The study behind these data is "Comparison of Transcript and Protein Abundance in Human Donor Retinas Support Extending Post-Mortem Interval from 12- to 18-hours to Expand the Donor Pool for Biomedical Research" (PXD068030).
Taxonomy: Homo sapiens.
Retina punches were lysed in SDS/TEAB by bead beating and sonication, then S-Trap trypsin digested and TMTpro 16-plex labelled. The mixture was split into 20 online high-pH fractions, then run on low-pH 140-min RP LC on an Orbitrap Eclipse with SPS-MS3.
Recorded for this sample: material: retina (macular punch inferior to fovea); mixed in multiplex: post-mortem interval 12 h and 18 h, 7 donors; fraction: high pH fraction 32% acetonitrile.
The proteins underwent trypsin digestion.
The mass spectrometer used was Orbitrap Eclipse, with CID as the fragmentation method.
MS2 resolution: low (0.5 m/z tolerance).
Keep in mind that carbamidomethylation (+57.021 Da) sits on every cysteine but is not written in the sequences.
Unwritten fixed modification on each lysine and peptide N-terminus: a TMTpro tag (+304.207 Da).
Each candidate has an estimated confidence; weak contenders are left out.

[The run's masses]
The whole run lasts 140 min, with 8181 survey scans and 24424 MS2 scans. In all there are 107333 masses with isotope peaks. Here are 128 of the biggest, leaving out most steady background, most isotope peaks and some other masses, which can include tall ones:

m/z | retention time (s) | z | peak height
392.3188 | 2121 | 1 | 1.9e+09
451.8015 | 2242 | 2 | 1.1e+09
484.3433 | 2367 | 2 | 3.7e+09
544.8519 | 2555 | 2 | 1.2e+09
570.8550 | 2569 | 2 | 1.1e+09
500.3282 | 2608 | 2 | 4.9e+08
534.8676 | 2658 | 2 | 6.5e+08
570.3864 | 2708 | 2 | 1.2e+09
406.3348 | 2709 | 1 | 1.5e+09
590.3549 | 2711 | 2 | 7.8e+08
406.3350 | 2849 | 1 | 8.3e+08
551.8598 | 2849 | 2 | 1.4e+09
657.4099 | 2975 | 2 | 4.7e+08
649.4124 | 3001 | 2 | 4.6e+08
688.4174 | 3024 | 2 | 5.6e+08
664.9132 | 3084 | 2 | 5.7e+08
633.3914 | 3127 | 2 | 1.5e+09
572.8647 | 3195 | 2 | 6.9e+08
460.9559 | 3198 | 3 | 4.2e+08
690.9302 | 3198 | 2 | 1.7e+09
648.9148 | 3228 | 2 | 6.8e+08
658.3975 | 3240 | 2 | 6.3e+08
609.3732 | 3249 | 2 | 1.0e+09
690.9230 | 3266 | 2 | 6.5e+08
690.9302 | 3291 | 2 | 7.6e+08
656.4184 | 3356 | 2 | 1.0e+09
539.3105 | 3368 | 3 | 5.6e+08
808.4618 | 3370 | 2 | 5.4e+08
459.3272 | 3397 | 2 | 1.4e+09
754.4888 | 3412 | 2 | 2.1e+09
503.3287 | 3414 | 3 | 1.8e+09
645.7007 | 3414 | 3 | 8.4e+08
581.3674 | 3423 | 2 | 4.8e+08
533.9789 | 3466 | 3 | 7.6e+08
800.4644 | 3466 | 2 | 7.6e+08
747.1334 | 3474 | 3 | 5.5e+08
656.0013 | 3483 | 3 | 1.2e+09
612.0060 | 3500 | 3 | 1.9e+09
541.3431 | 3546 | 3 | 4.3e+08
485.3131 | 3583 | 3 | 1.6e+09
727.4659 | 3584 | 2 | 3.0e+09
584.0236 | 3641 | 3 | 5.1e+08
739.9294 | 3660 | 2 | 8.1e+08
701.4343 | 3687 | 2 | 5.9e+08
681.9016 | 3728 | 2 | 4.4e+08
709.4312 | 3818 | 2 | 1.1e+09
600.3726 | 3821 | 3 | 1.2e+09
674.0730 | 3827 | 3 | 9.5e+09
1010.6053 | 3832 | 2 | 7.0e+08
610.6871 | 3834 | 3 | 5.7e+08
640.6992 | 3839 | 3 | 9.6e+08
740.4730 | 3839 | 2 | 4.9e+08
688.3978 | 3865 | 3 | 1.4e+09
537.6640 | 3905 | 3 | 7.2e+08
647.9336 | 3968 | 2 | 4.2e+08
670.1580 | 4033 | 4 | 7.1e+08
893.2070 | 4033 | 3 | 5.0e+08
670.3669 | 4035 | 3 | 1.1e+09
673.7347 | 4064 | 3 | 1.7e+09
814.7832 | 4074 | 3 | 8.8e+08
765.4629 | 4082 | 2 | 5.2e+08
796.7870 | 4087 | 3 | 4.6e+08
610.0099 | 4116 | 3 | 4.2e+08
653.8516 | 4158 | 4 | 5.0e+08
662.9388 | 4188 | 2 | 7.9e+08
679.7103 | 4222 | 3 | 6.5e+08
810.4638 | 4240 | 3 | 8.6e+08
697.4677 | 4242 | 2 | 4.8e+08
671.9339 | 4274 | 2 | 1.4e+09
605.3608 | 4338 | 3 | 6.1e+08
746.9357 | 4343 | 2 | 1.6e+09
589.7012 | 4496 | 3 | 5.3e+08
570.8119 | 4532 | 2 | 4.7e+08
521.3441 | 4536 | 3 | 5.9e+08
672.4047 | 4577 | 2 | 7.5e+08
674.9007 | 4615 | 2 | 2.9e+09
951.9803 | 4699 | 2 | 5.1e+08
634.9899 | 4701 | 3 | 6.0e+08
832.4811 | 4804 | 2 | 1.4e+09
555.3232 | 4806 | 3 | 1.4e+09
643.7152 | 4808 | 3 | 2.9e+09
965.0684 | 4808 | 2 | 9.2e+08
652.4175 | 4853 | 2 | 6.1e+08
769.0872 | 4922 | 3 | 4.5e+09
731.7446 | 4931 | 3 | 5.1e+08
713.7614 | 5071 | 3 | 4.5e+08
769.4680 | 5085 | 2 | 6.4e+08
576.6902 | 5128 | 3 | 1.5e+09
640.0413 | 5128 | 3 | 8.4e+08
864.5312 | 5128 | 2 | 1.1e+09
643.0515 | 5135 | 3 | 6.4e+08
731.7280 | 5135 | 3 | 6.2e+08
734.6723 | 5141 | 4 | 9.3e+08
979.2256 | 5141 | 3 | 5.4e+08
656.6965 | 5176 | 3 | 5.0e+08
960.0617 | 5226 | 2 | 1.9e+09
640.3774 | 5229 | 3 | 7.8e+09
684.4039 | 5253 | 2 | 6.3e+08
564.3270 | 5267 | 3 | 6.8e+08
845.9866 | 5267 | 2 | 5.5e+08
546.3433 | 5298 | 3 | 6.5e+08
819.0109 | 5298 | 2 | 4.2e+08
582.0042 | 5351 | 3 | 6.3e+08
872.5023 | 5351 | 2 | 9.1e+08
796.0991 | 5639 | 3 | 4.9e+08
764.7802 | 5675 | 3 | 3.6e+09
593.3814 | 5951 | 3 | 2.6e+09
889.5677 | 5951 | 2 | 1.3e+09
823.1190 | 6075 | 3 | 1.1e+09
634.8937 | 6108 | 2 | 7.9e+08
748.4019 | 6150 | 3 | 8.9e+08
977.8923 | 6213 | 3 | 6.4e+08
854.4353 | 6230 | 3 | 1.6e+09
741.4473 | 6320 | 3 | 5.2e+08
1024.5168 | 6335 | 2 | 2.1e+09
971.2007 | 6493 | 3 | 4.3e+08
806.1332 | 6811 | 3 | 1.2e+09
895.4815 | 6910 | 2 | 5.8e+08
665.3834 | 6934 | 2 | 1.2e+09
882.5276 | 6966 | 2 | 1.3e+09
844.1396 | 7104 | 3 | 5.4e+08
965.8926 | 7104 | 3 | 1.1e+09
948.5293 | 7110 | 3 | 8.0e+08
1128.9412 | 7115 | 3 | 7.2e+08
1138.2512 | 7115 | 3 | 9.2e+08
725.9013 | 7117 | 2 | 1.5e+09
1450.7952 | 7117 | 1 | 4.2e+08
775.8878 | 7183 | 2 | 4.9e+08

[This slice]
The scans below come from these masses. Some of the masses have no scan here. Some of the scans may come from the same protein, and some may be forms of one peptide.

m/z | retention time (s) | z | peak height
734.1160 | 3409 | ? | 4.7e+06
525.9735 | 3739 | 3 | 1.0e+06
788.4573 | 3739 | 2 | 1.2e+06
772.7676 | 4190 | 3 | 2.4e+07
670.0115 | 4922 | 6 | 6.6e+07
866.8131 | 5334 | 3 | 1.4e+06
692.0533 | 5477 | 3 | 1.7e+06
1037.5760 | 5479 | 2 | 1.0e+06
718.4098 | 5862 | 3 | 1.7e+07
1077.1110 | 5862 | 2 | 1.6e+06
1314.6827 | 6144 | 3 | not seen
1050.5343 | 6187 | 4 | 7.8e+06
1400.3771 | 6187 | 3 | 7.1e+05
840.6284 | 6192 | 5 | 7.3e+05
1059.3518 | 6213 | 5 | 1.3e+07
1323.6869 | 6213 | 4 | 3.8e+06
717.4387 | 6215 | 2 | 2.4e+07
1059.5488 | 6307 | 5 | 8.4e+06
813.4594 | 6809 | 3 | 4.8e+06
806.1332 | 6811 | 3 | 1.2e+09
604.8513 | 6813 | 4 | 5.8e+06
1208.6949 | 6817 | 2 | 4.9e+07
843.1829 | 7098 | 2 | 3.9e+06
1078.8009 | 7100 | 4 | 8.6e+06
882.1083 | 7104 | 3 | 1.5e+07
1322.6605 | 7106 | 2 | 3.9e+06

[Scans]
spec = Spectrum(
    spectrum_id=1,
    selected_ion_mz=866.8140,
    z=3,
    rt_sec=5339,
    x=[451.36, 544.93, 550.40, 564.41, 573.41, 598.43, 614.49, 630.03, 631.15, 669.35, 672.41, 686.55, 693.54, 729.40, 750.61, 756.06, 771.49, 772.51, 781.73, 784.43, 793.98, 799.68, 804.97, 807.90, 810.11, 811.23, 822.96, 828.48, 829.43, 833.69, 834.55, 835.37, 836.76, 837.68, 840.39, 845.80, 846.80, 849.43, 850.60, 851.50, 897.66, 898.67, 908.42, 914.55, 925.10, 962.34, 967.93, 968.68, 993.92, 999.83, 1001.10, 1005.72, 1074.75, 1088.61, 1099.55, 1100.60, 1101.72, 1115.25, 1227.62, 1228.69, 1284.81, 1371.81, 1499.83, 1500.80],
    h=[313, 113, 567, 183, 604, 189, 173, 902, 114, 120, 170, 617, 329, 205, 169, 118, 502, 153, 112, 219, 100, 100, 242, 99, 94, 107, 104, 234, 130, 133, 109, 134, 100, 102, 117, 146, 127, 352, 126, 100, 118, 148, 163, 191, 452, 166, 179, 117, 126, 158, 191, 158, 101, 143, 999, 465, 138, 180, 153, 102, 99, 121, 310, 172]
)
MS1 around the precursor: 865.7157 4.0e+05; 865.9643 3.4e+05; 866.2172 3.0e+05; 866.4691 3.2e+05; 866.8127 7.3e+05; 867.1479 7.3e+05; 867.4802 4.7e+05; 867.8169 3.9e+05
Peak annotations: 451.36 y1, 550.40 y7++, 564.41 b9-H2O++, 573.41 b9++ or b3, 598.43 y2, 614.49 y8++, 630.03 b10++, 669.35 y3, 672.41 b4, 686.55 b11++, 750.61 b12++, 756.06 y11++, 771.49 b5, 772.51 b5 iso1, 784.43 y4, 828.48 b6, 829.43 b6 iso1, 837.68 y12++, 914.55 y14++, 1001.10 b17++, 1074.75 b18++, 1088.61 b8, 1099.55 y7, 1100.60 y7 iso1, 1227.62 y8, 1228.69 y8 iso1, 1371.81 b11, 1499.83 b12, 1500.80 b12 iso1
Match: GPNVVGPYGLLQPFADAM(ox)K
How sure: 99%

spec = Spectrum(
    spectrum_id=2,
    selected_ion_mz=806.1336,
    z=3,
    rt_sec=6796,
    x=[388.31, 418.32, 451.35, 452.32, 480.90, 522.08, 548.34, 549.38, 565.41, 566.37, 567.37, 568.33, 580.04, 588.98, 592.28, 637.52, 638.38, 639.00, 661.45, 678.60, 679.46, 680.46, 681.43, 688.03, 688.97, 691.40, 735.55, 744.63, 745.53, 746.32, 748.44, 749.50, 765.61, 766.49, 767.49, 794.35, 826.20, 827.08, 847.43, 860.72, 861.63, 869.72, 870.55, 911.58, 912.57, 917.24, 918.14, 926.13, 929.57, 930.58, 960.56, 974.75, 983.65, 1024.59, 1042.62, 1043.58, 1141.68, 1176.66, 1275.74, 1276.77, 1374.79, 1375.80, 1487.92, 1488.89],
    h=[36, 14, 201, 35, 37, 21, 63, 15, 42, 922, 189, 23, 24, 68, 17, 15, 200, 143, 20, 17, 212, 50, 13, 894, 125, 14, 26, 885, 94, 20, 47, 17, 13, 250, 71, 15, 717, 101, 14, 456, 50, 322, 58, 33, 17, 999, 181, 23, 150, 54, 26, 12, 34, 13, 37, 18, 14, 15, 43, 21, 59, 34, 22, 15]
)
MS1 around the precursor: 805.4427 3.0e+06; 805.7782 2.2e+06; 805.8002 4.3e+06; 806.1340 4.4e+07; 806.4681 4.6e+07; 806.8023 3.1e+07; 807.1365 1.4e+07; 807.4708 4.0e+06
Peak annotations: 418.32 b1, 451.35 y1, 452.32 y1 iso1, 522.08 y6++, 548.34 y2-H2O, 549.38 y2-H2O iso1, 566.37 y2, 567.37 y2 iso1, 580.04 b8-H2O++, 588.98 b8++, 638.38 b9++, 661.45 y3-H2O, 679.46 y3, 680.46 y3 iso1, 688.03 b10++, 735.55 b11-H2O++, 744.63 b11++, 748.44 y4-H2O, 749.50 y4-H2O iso1, 766.49 y4, 767.49 y4 iso1, 826.20 b12++, 860.72 b13-H2O++, 869.72 b13++, 911.58 y5-H2O, 912.57 y5-H2O iso1, 917.24 b14-H2O++, 926.13 b14++, 929.57 y5, 930.58 y5 iso1, 960.56 b6, 983.65 b15++, 1042.62 y6, 1043.58 y6 iso1, 1141.68 y7, 1176.66 b8, 1275.74 b9, 1276.77 b9 iso1, 1374.79 b10, 1375.80 b10 iso1, 1487.92 b11, 1488.89 b11 iso1
Match: ISVDQITDVVLYSLDK
How sure: 99%

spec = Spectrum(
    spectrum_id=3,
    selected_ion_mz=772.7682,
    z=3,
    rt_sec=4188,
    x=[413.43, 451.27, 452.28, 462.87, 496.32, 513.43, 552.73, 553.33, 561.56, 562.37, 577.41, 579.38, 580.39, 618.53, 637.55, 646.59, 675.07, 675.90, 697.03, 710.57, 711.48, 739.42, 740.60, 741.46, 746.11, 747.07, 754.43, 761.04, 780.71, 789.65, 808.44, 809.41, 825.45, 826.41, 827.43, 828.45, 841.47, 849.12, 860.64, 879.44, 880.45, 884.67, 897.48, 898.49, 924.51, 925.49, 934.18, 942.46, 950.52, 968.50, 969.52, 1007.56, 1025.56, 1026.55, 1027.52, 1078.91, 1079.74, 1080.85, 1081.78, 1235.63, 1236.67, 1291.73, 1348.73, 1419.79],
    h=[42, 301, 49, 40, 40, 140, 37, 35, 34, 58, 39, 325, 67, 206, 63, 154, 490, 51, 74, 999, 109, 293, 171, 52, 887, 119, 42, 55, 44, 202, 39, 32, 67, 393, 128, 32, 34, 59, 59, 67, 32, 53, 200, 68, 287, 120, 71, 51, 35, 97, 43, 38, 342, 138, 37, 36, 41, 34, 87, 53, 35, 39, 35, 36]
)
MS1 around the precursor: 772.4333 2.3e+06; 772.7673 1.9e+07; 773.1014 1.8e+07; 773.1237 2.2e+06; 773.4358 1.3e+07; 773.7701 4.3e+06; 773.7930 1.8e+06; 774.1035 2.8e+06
Peak annotations: 451.27 y1, 452.28 y1 iso1, 513.43 b7++, 579.38 y2, 580.39 y2 iso1, 618.53 b9++, 646.59 y9++, 675.07 b10++, 697.03 y10++, 710.57 b11++, 739.42 y3, 740.60 y3 iso1, 746.11 b12++, 754.43 b4, 789.65 b13++, 825.45 b5, 826.41 y4, 827.43 y4 iso1, 879.44 y5-H2O, 897.48 y5, 898.49 y5 iso1, 924.51 b6, 925.49 b6 iso1, 950.52 y6-H2O, 968.50 y6, 969.52 y6 iso1, 1007.56 b7-H2O, 1025.56 b7, 1026.55 b7 iso1, 1081.78 y7, 1235.63 b9, 1236.67 b9 iso1, 1291.73 y9, 1348.73 b10, 1419.79 b11
Match: SQSFAVTPILAASCQK
How sure: 99%

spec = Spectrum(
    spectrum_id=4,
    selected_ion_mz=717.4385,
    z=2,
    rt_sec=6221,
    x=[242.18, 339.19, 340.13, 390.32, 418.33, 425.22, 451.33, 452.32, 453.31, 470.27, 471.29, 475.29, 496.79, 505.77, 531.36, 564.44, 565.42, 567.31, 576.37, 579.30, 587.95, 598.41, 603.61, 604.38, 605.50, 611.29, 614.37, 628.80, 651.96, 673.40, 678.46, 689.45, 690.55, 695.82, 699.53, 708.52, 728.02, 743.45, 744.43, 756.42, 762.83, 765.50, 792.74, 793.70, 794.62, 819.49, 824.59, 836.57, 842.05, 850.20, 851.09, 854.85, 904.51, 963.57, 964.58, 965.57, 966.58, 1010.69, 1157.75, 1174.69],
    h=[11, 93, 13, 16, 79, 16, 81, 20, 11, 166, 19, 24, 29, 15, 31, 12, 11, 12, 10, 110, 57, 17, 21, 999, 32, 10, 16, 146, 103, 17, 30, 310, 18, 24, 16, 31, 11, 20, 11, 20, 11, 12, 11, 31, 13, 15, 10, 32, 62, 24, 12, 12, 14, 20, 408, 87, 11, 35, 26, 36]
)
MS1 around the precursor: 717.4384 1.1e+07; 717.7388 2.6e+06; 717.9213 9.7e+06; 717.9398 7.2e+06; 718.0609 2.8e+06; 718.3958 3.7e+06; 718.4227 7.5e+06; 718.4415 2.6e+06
Peak annotations: 470.27 y4, 471.29 y4 iso1, 678.46 b3, 708.52 prec-H2O++, 836.57 b5, 964.58 b6, 1157.75 b8-NH3, 1174.69 b8
Match: FLLSAQPLQL
How sure: 99%

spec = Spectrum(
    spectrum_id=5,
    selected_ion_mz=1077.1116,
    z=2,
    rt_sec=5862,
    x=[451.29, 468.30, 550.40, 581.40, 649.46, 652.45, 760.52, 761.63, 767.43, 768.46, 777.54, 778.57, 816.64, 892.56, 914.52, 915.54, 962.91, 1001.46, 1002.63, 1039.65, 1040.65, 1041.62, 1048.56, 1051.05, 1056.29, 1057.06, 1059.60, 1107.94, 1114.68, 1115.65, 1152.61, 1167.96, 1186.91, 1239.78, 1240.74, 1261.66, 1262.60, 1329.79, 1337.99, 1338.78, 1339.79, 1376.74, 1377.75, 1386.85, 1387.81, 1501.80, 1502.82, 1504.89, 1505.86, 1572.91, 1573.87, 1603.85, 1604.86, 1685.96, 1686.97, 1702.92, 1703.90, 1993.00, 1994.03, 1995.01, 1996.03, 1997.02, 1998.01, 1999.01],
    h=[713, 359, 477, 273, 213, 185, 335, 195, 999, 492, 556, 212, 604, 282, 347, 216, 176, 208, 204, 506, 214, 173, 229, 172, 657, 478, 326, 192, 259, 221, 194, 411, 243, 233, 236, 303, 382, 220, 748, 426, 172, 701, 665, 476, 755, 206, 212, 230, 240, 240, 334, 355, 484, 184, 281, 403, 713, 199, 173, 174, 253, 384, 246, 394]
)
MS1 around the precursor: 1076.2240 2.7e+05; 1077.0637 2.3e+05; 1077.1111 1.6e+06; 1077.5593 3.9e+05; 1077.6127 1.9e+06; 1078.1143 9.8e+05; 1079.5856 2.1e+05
Peak annotations: 451.29 y1, 468.30 b1, 550.40 y2, 581.40 b2, 649.46 y3, 652.45 b3, 760.52 y4-NH3, 761.63 y4-NH3 iso1, 767.43 b4, 768.46 b4 iso1, 777.54 y4, 778.57 y4 iso1, 892.56 y5, 914.52 b5, 915.54 b5 iso1, 1001.46 b6, 1039.65 y6, 1040.65 y6 iso1, 1114.68 b7, 1115.65 b7 iso1, 1152.61 y7, 1239.78 y8, 1261.66 b8, 1376.74 b9, 1377.75 b9 iso1, 1386.85 y9, 1501.80 y10, 1502.82 y10 iso1, 1504.89 b10, 1505.86 b10 iso1, 1572.91 y11, 1603.85 b11, 1685.96 y12, 1702.92 b12
Match: YIADFSLFDQVVK
How sure: 99%

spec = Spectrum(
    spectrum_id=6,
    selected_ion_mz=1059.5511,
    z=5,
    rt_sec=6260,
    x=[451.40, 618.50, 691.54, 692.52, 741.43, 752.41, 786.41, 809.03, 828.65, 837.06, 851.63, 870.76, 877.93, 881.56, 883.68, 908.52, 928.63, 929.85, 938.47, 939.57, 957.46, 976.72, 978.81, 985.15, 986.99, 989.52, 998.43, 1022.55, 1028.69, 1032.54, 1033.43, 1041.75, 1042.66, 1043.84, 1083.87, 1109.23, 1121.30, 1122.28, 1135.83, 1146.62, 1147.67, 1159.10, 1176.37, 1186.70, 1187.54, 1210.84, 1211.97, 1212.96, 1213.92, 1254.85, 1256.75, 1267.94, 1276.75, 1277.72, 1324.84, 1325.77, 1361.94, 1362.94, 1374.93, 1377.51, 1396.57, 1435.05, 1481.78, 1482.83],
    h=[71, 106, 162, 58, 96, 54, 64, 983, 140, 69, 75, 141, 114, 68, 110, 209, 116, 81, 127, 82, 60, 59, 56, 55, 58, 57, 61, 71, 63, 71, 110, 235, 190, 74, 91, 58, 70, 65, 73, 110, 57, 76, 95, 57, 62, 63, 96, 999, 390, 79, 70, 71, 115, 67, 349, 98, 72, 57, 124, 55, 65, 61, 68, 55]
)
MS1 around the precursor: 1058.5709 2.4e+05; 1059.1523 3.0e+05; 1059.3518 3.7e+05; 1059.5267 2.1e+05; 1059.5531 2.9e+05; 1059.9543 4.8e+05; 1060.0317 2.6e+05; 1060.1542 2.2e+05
Peak annotations: 451.40 y1, 828.65 b12++, 877.93 b13++, 928.63 b14++, 938.47 b6, 939.57 b6 iso1, 1022.55 y13++, 1135.83 y15++, 1146.62 y26+++, 1212.96 y28+++ or y17++, 1276.75 y18++, 1374.93 y20-H2O++, 1396.57 b10
Match: LGDNAYPFTLQMVTNLPCSVTLQPGPEDAGKPCGIDFEVK picked at isotope +2
How sure: 70%
Other possibilities: LGDNAYPFTLQMVTN(deam)LPCSVTLQPGPEDAGKPCGIDFEVK picked at isotope +1 - 10%
A deamidated peptide is hard to tell from a heavier isotope of the unmodified one.

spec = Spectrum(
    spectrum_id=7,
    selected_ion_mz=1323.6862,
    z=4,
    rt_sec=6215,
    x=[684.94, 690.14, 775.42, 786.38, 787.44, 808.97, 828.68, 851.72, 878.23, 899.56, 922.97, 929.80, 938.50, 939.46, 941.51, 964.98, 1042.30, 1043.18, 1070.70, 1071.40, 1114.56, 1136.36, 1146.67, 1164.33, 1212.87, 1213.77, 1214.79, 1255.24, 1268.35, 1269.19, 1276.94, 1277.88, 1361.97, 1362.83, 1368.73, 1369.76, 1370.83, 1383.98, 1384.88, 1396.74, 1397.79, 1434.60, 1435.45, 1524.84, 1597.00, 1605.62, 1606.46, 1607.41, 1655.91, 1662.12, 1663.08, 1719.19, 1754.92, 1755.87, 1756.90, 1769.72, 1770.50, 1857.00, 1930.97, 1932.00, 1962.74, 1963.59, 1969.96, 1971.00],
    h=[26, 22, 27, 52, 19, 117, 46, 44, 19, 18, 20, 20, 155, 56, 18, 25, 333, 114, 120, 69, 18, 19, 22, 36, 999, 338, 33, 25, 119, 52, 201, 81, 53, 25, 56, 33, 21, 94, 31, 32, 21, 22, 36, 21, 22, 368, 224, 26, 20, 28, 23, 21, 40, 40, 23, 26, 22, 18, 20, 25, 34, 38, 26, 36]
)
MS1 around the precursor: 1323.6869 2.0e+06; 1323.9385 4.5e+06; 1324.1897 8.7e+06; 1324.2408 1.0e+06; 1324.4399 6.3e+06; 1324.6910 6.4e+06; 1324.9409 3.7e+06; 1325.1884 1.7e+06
Peak annotations: 684.94 y9++, 775.42 b5, 938.50 b6, 939.46 b6 iso1, 941.51 y5, 1042.30 b16++, 1070.70 y24+++, 1212.87 y17++, 1276.94 y18++, 1368.73 y9, 1369.76 y9 iso1, 1383.98 y20++, 1396.74 b10, 1397.79 b10 iso1, 1524.84 b11, 1605.62 y24++, 1655.91 b12, 1662.12 y25++, 1719.19 y26++, 1754.92 b13, 1755.87 b13 iso1, 1769.72 y27++, 1962.74 b31++, 1969.96 b15, 1971.00 b15 iso1
Match: LGDNAYPFTLQMVTNLPCSVTLQPGPEDAGKPCGIDFEVK
How sure: 90%

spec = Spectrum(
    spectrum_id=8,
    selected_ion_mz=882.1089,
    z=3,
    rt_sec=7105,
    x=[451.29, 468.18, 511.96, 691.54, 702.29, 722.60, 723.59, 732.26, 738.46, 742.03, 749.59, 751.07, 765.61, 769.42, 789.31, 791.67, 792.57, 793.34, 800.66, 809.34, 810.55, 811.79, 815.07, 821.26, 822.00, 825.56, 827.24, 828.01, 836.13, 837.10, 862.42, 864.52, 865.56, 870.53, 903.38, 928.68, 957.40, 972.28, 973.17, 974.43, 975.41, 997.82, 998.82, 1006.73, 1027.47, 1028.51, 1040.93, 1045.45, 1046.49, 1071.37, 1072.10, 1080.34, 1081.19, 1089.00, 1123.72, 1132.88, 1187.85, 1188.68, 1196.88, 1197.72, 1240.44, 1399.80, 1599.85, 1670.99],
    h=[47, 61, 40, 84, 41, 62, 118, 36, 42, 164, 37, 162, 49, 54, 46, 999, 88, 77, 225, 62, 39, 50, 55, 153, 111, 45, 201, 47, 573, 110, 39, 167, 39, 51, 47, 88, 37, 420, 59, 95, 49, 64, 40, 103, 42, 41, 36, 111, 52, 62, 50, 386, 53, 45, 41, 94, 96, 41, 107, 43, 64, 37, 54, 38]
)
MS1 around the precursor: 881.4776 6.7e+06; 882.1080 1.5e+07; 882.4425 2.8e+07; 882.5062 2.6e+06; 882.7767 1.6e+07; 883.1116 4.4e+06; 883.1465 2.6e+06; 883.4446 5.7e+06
Peak annotations: 468.18 y4, 702.29 y6, 742.03 b10-H2O++, 751.07 b10++, 765.61 b4, 789.31 y7, 791.67 b11-H2O++, 800.66 b11++, 827.24 b12-H2O++, 836.13 b12++, 862.42 b13-H2O++, 903.38 y8, 928.68 b14++, 957.40 y9-NH3, 972.28 b15++, 974.43 y9, 975.41 y9 iso1, 1006.73 b16-H2O++, 1027.47 y10-H2O, 1045.45 y10, 1046.49 y10 iso1, 1080.34 b17-H2O++, 1089.00 b17++, 1123.72 b18-H2O++, 1132.88 b18++, 1187.85 b19-H2O++, 1196.88 b19++, 1399.80 b9, 1599.85 b11, 1670.99 b12
Match: TVFIQEFTETVAANSSFSQSF
How sure: 90%

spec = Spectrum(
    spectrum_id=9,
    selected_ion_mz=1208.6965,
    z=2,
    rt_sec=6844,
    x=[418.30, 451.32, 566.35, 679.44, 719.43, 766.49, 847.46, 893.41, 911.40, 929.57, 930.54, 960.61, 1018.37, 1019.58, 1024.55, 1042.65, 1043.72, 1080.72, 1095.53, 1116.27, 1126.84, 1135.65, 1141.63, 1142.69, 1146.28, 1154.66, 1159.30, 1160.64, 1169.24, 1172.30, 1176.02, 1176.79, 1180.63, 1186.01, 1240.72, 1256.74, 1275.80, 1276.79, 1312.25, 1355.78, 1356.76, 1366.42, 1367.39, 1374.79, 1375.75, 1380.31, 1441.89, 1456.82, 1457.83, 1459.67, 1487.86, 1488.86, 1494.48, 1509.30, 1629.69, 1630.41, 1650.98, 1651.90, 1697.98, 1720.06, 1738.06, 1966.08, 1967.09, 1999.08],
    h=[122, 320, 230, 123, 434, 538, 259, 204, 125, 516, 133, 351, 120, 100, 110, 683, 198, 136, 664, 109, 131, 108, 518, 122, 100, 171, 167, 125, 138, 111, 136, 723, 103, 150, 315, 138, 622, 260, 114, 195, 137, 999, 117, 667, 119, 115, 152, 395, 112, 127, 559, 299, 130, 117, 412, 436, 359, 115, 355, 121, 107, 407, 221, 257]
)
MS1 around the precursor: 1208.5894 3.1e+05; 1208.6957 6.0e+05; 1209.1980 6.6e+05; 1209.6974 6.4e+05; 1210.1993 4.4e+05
Same neutral mass as scan 2, in a different charge state. The peaks in common include that scan's b11, y1, y2, y3, y4, y5, y6 and y7.
Peak annotations: 418.30 b1, 451.32 y1, 566.35 y2, 679.44 y3, 719.43 b4, 766.49 y4, 847.46 b5, 929.57 y5, 930.54 y5 iso1, 960.61 b6, 1024.55 y6-H2O, 1042.65 y6, 1043.72 y6 iso1, 1141.63 y7, 1142.69 y7 iso1, 1176.79 b8, 1240.72 y8, 1275.80 b9, 1276.79 b9 iso1, 1355.78 y9, 1374.79 b10, 1375.75 b10 iso1, 1456.82 y10, 1457.83 y10 iso1, 1487.86 b11, 1488.86 b11 iso1, 1650.98 b12, 1651.90 b12 iso1, 1697.98 y12, 1720.06 b13-H2O, 1738.06 b13, 1966.08 b15, 1967.09 b15 iso1, 1999.08 y15
Match: ISVDQITDVVLYSLDK
How sure: 99%

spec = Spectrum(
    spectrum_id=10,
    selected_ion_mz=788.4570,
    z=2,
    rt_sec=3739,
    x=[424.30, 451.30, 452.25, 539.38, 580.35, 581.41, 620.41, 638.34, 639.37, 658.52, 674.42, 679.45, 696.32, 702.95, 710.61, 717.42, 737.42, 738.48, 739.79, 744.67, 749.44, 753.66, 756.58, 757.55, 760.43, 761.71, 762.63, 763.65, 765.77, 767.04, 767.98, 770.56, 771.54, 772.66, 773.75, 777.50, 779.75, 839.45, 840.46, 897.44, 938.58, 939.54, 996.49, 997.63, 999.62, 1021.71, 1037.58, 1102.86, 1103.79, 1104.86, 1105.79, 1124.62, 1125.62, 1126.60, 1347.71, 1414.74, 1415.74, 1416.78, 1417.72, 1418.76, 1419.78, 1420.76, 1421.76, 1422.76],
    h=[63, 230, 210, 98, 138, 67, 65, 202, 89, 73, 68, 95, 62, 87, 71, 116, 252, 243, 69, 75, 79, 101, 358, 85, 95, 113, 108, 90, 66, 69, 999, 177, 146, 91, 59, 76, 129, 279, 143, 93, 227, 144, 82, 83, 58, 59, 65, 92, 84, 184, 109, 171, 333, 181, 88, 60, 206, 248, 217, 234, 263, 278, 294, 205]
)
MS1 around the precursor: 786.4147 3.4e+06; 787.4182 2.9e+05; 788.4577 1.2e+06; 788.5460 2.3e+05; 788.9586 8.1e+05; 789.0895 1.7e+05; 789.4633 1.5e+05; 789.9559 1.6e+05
Peak annotations: 424.30 a1, 451.30 y1, 452.25 b1, 539.38 b2, 580.35 y2, 581.41 y2 iso1, 620.41 b3-H2O, 638.34 b3, 639.37 b3 iso1, 679.45 y3, 737.42 b4, 839.45 y4, 840.46 y4 iso1, 897.44 b5, 938.58 y5, 939.54 y5 iso1, 996.49 b6, 1037.58 y6, 1124.62 y7, 1125.62 b7, 1126.60 b7 iso1
Match: FSVVCVEK
How sure: 99%

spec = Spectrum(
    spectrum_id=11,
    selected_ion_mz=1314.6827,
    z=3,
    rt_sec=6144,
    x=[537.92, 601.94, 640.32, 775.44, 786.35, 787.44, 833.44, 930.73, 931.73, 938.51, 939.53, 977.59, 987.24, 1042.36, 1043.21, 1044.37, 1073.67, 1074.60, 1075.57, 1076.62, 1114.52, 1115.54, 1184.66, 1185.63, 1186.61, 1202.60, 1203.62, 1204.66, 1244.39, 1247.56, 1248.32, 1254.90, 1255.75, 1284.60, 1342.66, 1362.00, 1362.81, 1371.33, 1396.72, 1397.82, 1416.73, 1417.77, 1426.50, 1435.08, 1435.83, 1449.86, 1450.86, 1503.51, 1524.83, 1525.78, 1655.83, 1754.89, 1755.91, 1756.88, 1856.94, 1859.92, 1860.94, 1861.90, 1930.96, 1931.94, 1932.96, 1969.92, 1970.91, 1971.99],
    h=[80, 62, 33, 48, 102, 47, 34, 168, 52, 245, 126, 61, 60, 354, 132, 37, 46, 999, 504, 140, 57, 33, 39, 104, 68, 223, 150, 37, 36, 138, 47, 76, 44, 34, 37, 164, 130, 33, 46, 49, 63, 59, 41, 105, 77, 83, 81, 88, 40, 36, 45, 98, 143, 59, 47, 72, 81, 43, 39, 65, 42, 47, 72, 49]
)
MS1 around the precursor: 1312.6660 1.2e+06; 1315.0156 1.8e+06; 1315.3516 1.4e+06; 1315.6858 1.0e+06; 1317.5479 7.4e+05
Relative to scan 7, the neutral mass is about 1349.69 Da lighter. Recurring here: scan 7's b5, b6, b10, b11, b12, b13, b15 and b16++. Shifted by that mass, divided by the ion's charge: scan 7's y17++ to 537.92 (y8++ here), y18++ to 601.94 (y9++ here), y24++ to 930.73 (y15++ here), y25++ to 987.24 (y16++ here).
Peak annotations: 537.92 y8++, 601.94 y9++, 775.44 b5, 930.73 y15++, 938.51 b6, 939.53 b6 iso1, 977.59 y7, 987.24 y16++, 1042.36 b16++, 1074.60 y8, 1075.57 y8 iso1, 1184.66 y9-H2O, 1185.63 y9-NH3, 1186.61 y9-NH3 iso1, 1202.60 y9, 1203.62 y9 iso1, 1362.00 b22-H2O++, 1396.72 b10, 1397.82 b10 iso1, 1416.73 y11, 1417.77 y11 iso1, 1435.08 b23++, 1524.83 b11, 1525.78 b11 iso1, 1655.83 b12, 1754.89 b13, 1859.92 y15, 1860.94 y15 iso1, 1969.92 b15
Match: LGDNAYPFTLQMVTNLPCSVTLQPGPEDAGK
How sure: 90%

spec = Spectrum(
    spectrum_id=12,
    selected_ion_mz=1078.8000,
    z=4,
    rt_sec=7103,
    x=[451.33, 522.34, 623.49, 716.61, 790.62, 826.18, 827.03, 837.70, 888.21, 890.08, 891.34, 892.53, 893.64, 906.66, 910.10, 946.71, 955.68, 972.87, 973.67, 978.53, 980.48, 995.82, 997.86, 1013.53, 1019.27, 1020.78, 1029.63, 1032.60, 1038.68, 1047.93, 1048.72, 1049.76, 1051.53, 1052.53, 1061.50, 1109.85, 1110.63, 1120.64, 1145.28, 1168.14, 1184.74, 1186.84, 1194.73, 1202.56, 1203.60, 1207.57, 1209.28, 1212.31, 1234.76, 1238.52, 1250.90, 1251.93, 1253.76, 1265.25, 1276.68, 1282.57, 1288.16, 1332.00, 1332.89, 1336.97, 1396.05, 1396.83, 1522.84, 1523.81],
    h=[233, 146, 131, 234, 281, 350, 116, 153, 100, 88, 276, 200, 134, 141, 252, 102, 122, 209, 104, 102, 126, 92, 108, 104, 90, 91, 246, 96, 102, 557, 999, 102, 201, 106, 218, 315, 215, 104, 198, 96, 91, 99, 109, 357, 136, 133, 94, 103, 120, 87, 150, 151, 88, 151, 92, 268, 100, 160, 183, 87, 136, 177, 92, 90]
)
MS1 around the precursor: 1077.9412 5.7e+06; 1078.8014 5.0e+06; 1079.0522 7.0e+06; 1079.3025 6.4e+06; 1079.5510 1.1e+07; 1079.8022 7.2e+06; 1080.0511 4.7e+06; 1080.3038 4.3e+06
Peak annotations: 451.33 y1, 522.34 y2, 623.49 y3, 826.18 b12++, 980.48 y6, 1047.93 b16++, 1109.85 y16++, 1120.64 b7, 1145.28 y17++, 1202.56 y18++ or b19-H2O++, 1251.93 y19++, 1332.00 y20++ or b21++, 1396.05 y22++, 1522.84 b10, 1523.81 b10 iso1
Match: LFTLIEVECLGACVNAPMVQINDNYYEDLTAK
How sure: 90%

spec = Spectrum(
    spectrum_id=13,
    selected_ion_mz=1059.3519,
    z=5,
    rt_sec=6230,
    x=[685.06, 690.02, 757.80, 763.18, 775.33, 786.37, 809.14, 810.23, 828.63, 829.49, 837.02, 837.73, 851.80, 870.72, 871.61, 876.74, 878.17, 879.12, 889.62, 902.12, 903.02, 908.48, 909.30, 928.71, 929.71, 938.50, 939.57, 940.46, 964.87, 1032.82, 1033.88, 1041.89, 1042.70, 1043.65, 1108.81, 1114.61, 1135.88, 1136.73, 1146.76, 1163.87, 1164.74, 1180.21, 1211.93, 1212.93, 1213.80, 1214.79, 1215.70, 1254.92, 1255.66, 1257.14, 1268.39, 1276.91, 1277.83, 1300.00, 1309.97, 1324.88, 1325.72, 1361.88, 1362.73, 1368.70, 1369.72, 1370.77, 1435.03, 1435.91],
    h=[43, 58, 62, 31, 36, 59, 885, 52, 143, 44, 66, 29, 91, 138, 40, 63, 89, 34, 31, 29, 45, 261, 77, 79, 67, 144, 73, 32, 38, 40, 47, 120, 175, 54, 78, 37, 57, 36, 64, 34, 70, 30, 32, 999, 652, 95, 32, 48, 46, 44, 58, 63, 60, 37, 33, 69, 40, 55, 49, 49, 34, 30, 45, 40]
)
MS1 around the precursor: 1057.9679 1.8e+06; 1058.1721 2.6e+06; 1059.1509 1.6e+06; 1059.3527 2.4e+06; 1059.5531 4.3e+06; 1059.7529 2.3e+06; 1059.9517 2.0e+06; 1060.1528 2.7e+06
Peak annotations: 775.33 b5, 828.63 b12++, 878.17 b13++, 938.50 b6, 939.57 b6 iso1, 1212.93 y17++ or y28+++
Match: LGDNAYPFTLQMVTNLPCSVTLQPGPEDAGKPCGIDFEVK picked at isotope +1
How sure: 85%

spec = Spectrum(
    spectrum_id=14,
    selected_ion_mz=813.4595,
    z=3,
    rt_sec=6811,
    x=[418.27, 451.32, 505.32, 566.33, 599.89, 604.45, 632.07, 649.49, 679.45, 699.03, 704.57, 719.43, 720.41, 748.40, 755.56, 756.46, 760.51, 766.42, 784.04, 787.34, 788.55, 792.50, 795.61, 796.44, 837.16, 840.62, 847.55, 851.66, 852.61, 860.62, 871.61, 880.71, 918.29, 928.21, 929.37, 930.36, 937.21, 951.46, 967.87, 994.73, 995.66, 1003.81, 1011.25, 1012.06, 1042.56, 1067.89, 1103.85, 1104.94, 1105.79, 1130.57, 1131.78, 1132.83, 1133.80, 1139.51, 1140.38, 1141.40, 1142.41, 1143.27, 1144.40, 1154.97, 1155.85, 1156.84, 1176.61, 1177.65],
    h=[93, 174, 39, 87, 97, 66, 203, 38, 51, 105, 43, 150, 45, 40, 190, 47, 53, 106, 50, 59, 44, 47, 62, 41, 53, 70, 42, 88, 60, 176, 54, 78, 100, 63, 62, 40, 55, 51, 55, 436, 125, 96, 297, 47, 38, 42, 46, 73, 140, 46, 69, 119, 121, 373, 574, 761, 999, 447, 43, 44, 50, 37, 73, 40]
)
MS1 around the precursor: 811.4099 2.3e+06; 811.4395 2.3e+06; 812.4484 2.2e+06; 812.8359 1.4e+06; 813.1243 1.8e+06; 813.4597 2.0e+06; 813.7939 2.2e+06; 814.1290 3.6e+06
Peak annotations: -
Match: no reliable match

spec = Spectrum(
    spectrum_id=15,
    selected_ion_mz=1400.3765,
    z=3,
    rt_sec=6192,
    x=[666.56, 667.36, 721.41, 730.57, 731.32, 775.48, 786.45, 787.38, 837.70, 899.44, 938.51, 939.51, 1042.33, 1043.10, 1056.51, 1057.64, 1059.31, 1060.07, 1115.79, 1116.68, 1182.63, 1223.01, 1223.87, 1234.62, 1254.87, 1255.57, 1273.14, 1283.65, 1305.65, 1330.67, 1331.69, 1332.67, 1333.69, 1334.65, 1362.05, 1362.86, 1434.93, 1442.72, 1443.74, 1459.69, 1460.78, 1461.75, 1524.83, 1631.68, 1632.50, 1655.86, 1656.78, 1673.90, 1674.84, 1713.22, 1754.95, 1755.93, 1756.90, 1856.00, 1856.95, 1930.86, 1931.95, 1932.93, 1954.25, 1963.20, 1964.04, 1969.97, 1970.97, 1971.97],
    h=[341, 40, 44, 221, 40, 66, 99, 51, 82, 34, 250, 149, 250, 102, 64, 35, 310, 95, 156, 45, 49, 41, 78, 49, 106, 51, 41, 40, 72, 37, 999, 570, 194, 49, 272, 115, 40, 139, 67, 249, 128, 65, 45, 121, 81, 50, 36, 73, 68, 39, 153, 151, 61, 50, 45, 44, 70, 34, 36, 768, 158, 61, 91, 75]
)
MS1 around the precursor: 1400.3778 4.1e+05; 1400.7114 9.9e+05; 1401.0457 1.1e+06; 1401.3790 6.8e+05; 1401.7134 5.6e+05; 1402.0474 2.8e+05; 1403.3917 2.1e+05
Relative to scan 11, the neutral mass is about 257.08 Da heavier. Recurring here: scan 11's b5, b6, b11, b13, b15, b16++ and b23++. Moved by the same mass, divided by the ion's charge: scan 11's y7 to 1234.62 (y9 here), y8 to 1331.69 (y10 here), y8++ to 666.56 (y10++ here), y9 to 1459.69 (y11 here), y9++ to 730.57 (y11++ here).
Peak annotations: 666.56 y10++, 730.57 y11++, 775.48 b5, 837.70 y13++, 938.51 b6, 939.51 b6 iso1, 1042.33 b16++, 1059.31 y17++, 1115.79 y18++, 1182.63 b8, 1223.01 y20++, 1234.62 y9, 1254.87 b20-H2O++, 1283.65 b9, 1331.69 y10, 1332.67 y10 iso1, 1362.05 b22-H2O++, 1434.93 b23++, 1442.72 y11-NH3, 1443.74 y11-NH3 iso1, 1459.69 y11, 1460.78 y11 iso1, 1524.83 b11, 1631.68 y27++, 1673.90 y13, 1674.84 y13 iso1, 1713.22 y28++, 1754.95 b13, 1755.93 b13 iso1, 1856.00 b14, 1856.95 b14 iso1, 1969.97 b15, 1970.97 b15 iso1
Match: LGDNAYPFTLQMVTNLPCSVTLQPGPEDAGKPC
How sure: 90%

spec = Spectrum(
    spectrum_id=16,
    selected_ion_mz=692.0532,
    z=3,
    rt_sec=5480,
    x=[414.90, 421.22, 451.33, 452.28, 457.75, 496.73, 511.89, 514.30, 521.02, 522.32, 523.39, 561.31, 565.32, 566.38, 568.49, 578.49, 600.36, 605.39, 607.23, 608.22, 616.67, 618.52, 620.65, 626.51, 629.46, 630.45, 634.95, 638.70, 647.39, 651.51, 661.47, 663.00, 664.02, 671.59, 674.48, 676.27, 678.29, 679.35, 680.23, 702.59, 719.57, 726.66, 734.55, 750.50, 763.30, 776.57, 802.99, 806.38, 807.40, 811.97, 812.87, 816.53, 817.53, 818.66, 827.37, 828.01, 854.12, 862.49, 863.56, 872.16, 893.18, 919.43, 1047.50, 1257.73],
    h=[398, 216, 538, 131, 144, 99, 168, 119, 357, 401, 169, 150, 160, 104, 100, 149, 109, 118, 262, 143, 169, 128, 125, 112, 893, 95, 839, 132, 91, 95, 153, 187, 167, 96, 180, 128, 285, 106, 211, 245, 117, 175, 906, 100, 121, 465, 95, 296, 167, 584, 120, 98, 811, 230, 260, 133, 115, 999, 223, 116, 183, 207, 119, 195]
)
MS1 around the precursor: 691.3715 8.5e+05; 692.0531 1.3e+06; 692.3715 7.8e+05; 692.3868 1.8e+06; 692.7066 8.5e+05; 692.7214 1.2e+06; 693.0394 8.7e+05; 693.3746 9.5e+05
Peak annotations: 421.22 y3, 514.30 b7++, 578.49 b8++, 607.23 y4, 618.52 b3, 629.46 y10++, 634.95 b9++, 661.47 a4, 678.29 y5, 679.35 y5 iso1, 734.55 b11++, 806.38 y6, 807.40 y6 iso1, 817.53 b5, 818.66 b5 iso1, 893.18 b13++, 919.43 y7, 1047.50 y8, 1257.73 y10
Match: LLSAQPLQLQAWMDR
How sure: 99%

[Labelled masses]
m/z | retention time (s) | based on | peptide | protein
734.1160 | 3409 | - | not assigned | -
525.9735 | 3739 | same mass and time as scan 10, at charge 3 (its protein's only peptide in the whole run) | FSVVCVEK | DNMT3A (rests on one peptide)
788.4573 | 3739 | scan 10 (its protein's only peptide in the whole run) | FSVVCVEK | DNMT3A (rests on one peptide)
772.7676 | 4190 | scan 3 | SQSFAVTPILAASCQK | ARR3
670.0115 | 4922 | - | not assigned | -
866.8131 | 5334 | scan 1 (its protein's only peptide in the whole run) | GPNVVGPYGLLQPFADAM(ox)K | MT-ND1 (rests on one peptide)
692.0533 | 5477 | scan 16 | LLSAQPLQLQAWMDR | ARR3
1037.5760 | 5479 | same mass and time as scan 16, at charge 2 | LLSAQPLQLQAWMDR | ARR3
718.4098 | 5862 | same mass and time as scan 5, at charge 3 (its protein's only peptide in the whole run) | YIADFSLFDQVVK | KCNJ10 (rests on one peptide)
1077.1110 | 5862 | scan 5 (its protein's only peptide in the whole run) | YIADFSLFDQVVK | KCNJ10 (rests on one peptide)
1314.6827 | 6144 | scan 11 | LGDNAYPFTLQMVTNLPCSVTLQPGPEDAGK | ARR3
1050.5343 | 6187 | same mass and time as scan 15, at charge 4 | LGDNAYPFTLQMVTNLPCSVTLQPGPEDAGKPC | ARR3
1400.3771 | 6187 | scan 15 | LGDNAYPFTLQMVTNLPCSVTLQPGPEDAGKPC | ARR3
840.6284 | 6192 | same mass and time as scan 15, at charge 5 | LGDNAYPFTLQMVTNLPCSVTLQPGPEDAGKPC | ARR3
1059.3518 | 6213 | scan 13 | LGDNAYPFTLQMVTNLPCSVTLQPGPEDAGKPCGIDFEVK picked at isotope +1 | ARR3
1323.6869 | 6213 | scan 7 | LGDNAYPFTLQMVTNLPCSVTLQPGPEDAGKPCGIDFEVK | ARR3
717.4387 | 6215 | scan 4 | FLLSAQPLQL | ARR3
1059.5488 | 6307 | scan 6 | LGDNAYPFTLQMVTNLPCSVTLQPGPEDAGKPCGIDFEVK picked at isotope +2 (uncertain) | ARR3
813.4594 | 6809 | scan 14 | not assigned | -
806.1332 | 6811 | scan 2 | ISVDQITDVVLYSLDK | ARR3
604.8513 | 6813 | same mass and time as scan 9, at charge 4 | ISVDQITDVVLYSLDK | ARR3
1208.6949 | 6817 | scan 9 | ISVDQITDVVLYSLDK | ARR3
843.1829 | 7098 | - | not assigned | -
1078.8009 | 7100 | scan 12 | LFTLIEVECLGACVNAPMVQINDNYYEDLTAK | NDUFV2
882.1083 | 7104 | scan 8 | TVFIQEFTETVAANSSFSQSF | ARR3
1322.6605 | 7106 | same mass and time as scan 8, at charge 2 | TVFIQEFTETVAANSSFSQSF | ARR3

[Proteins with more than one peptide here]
- Scans 2, 3, 4, 6, 7, 8, 9, 11, 13, 15 and 16: 8 peptides of Arrestin-C (ARR3, P36575). These scans cover residues 105-144, 187-202, 230-245 and 249-281 of its 388 residues.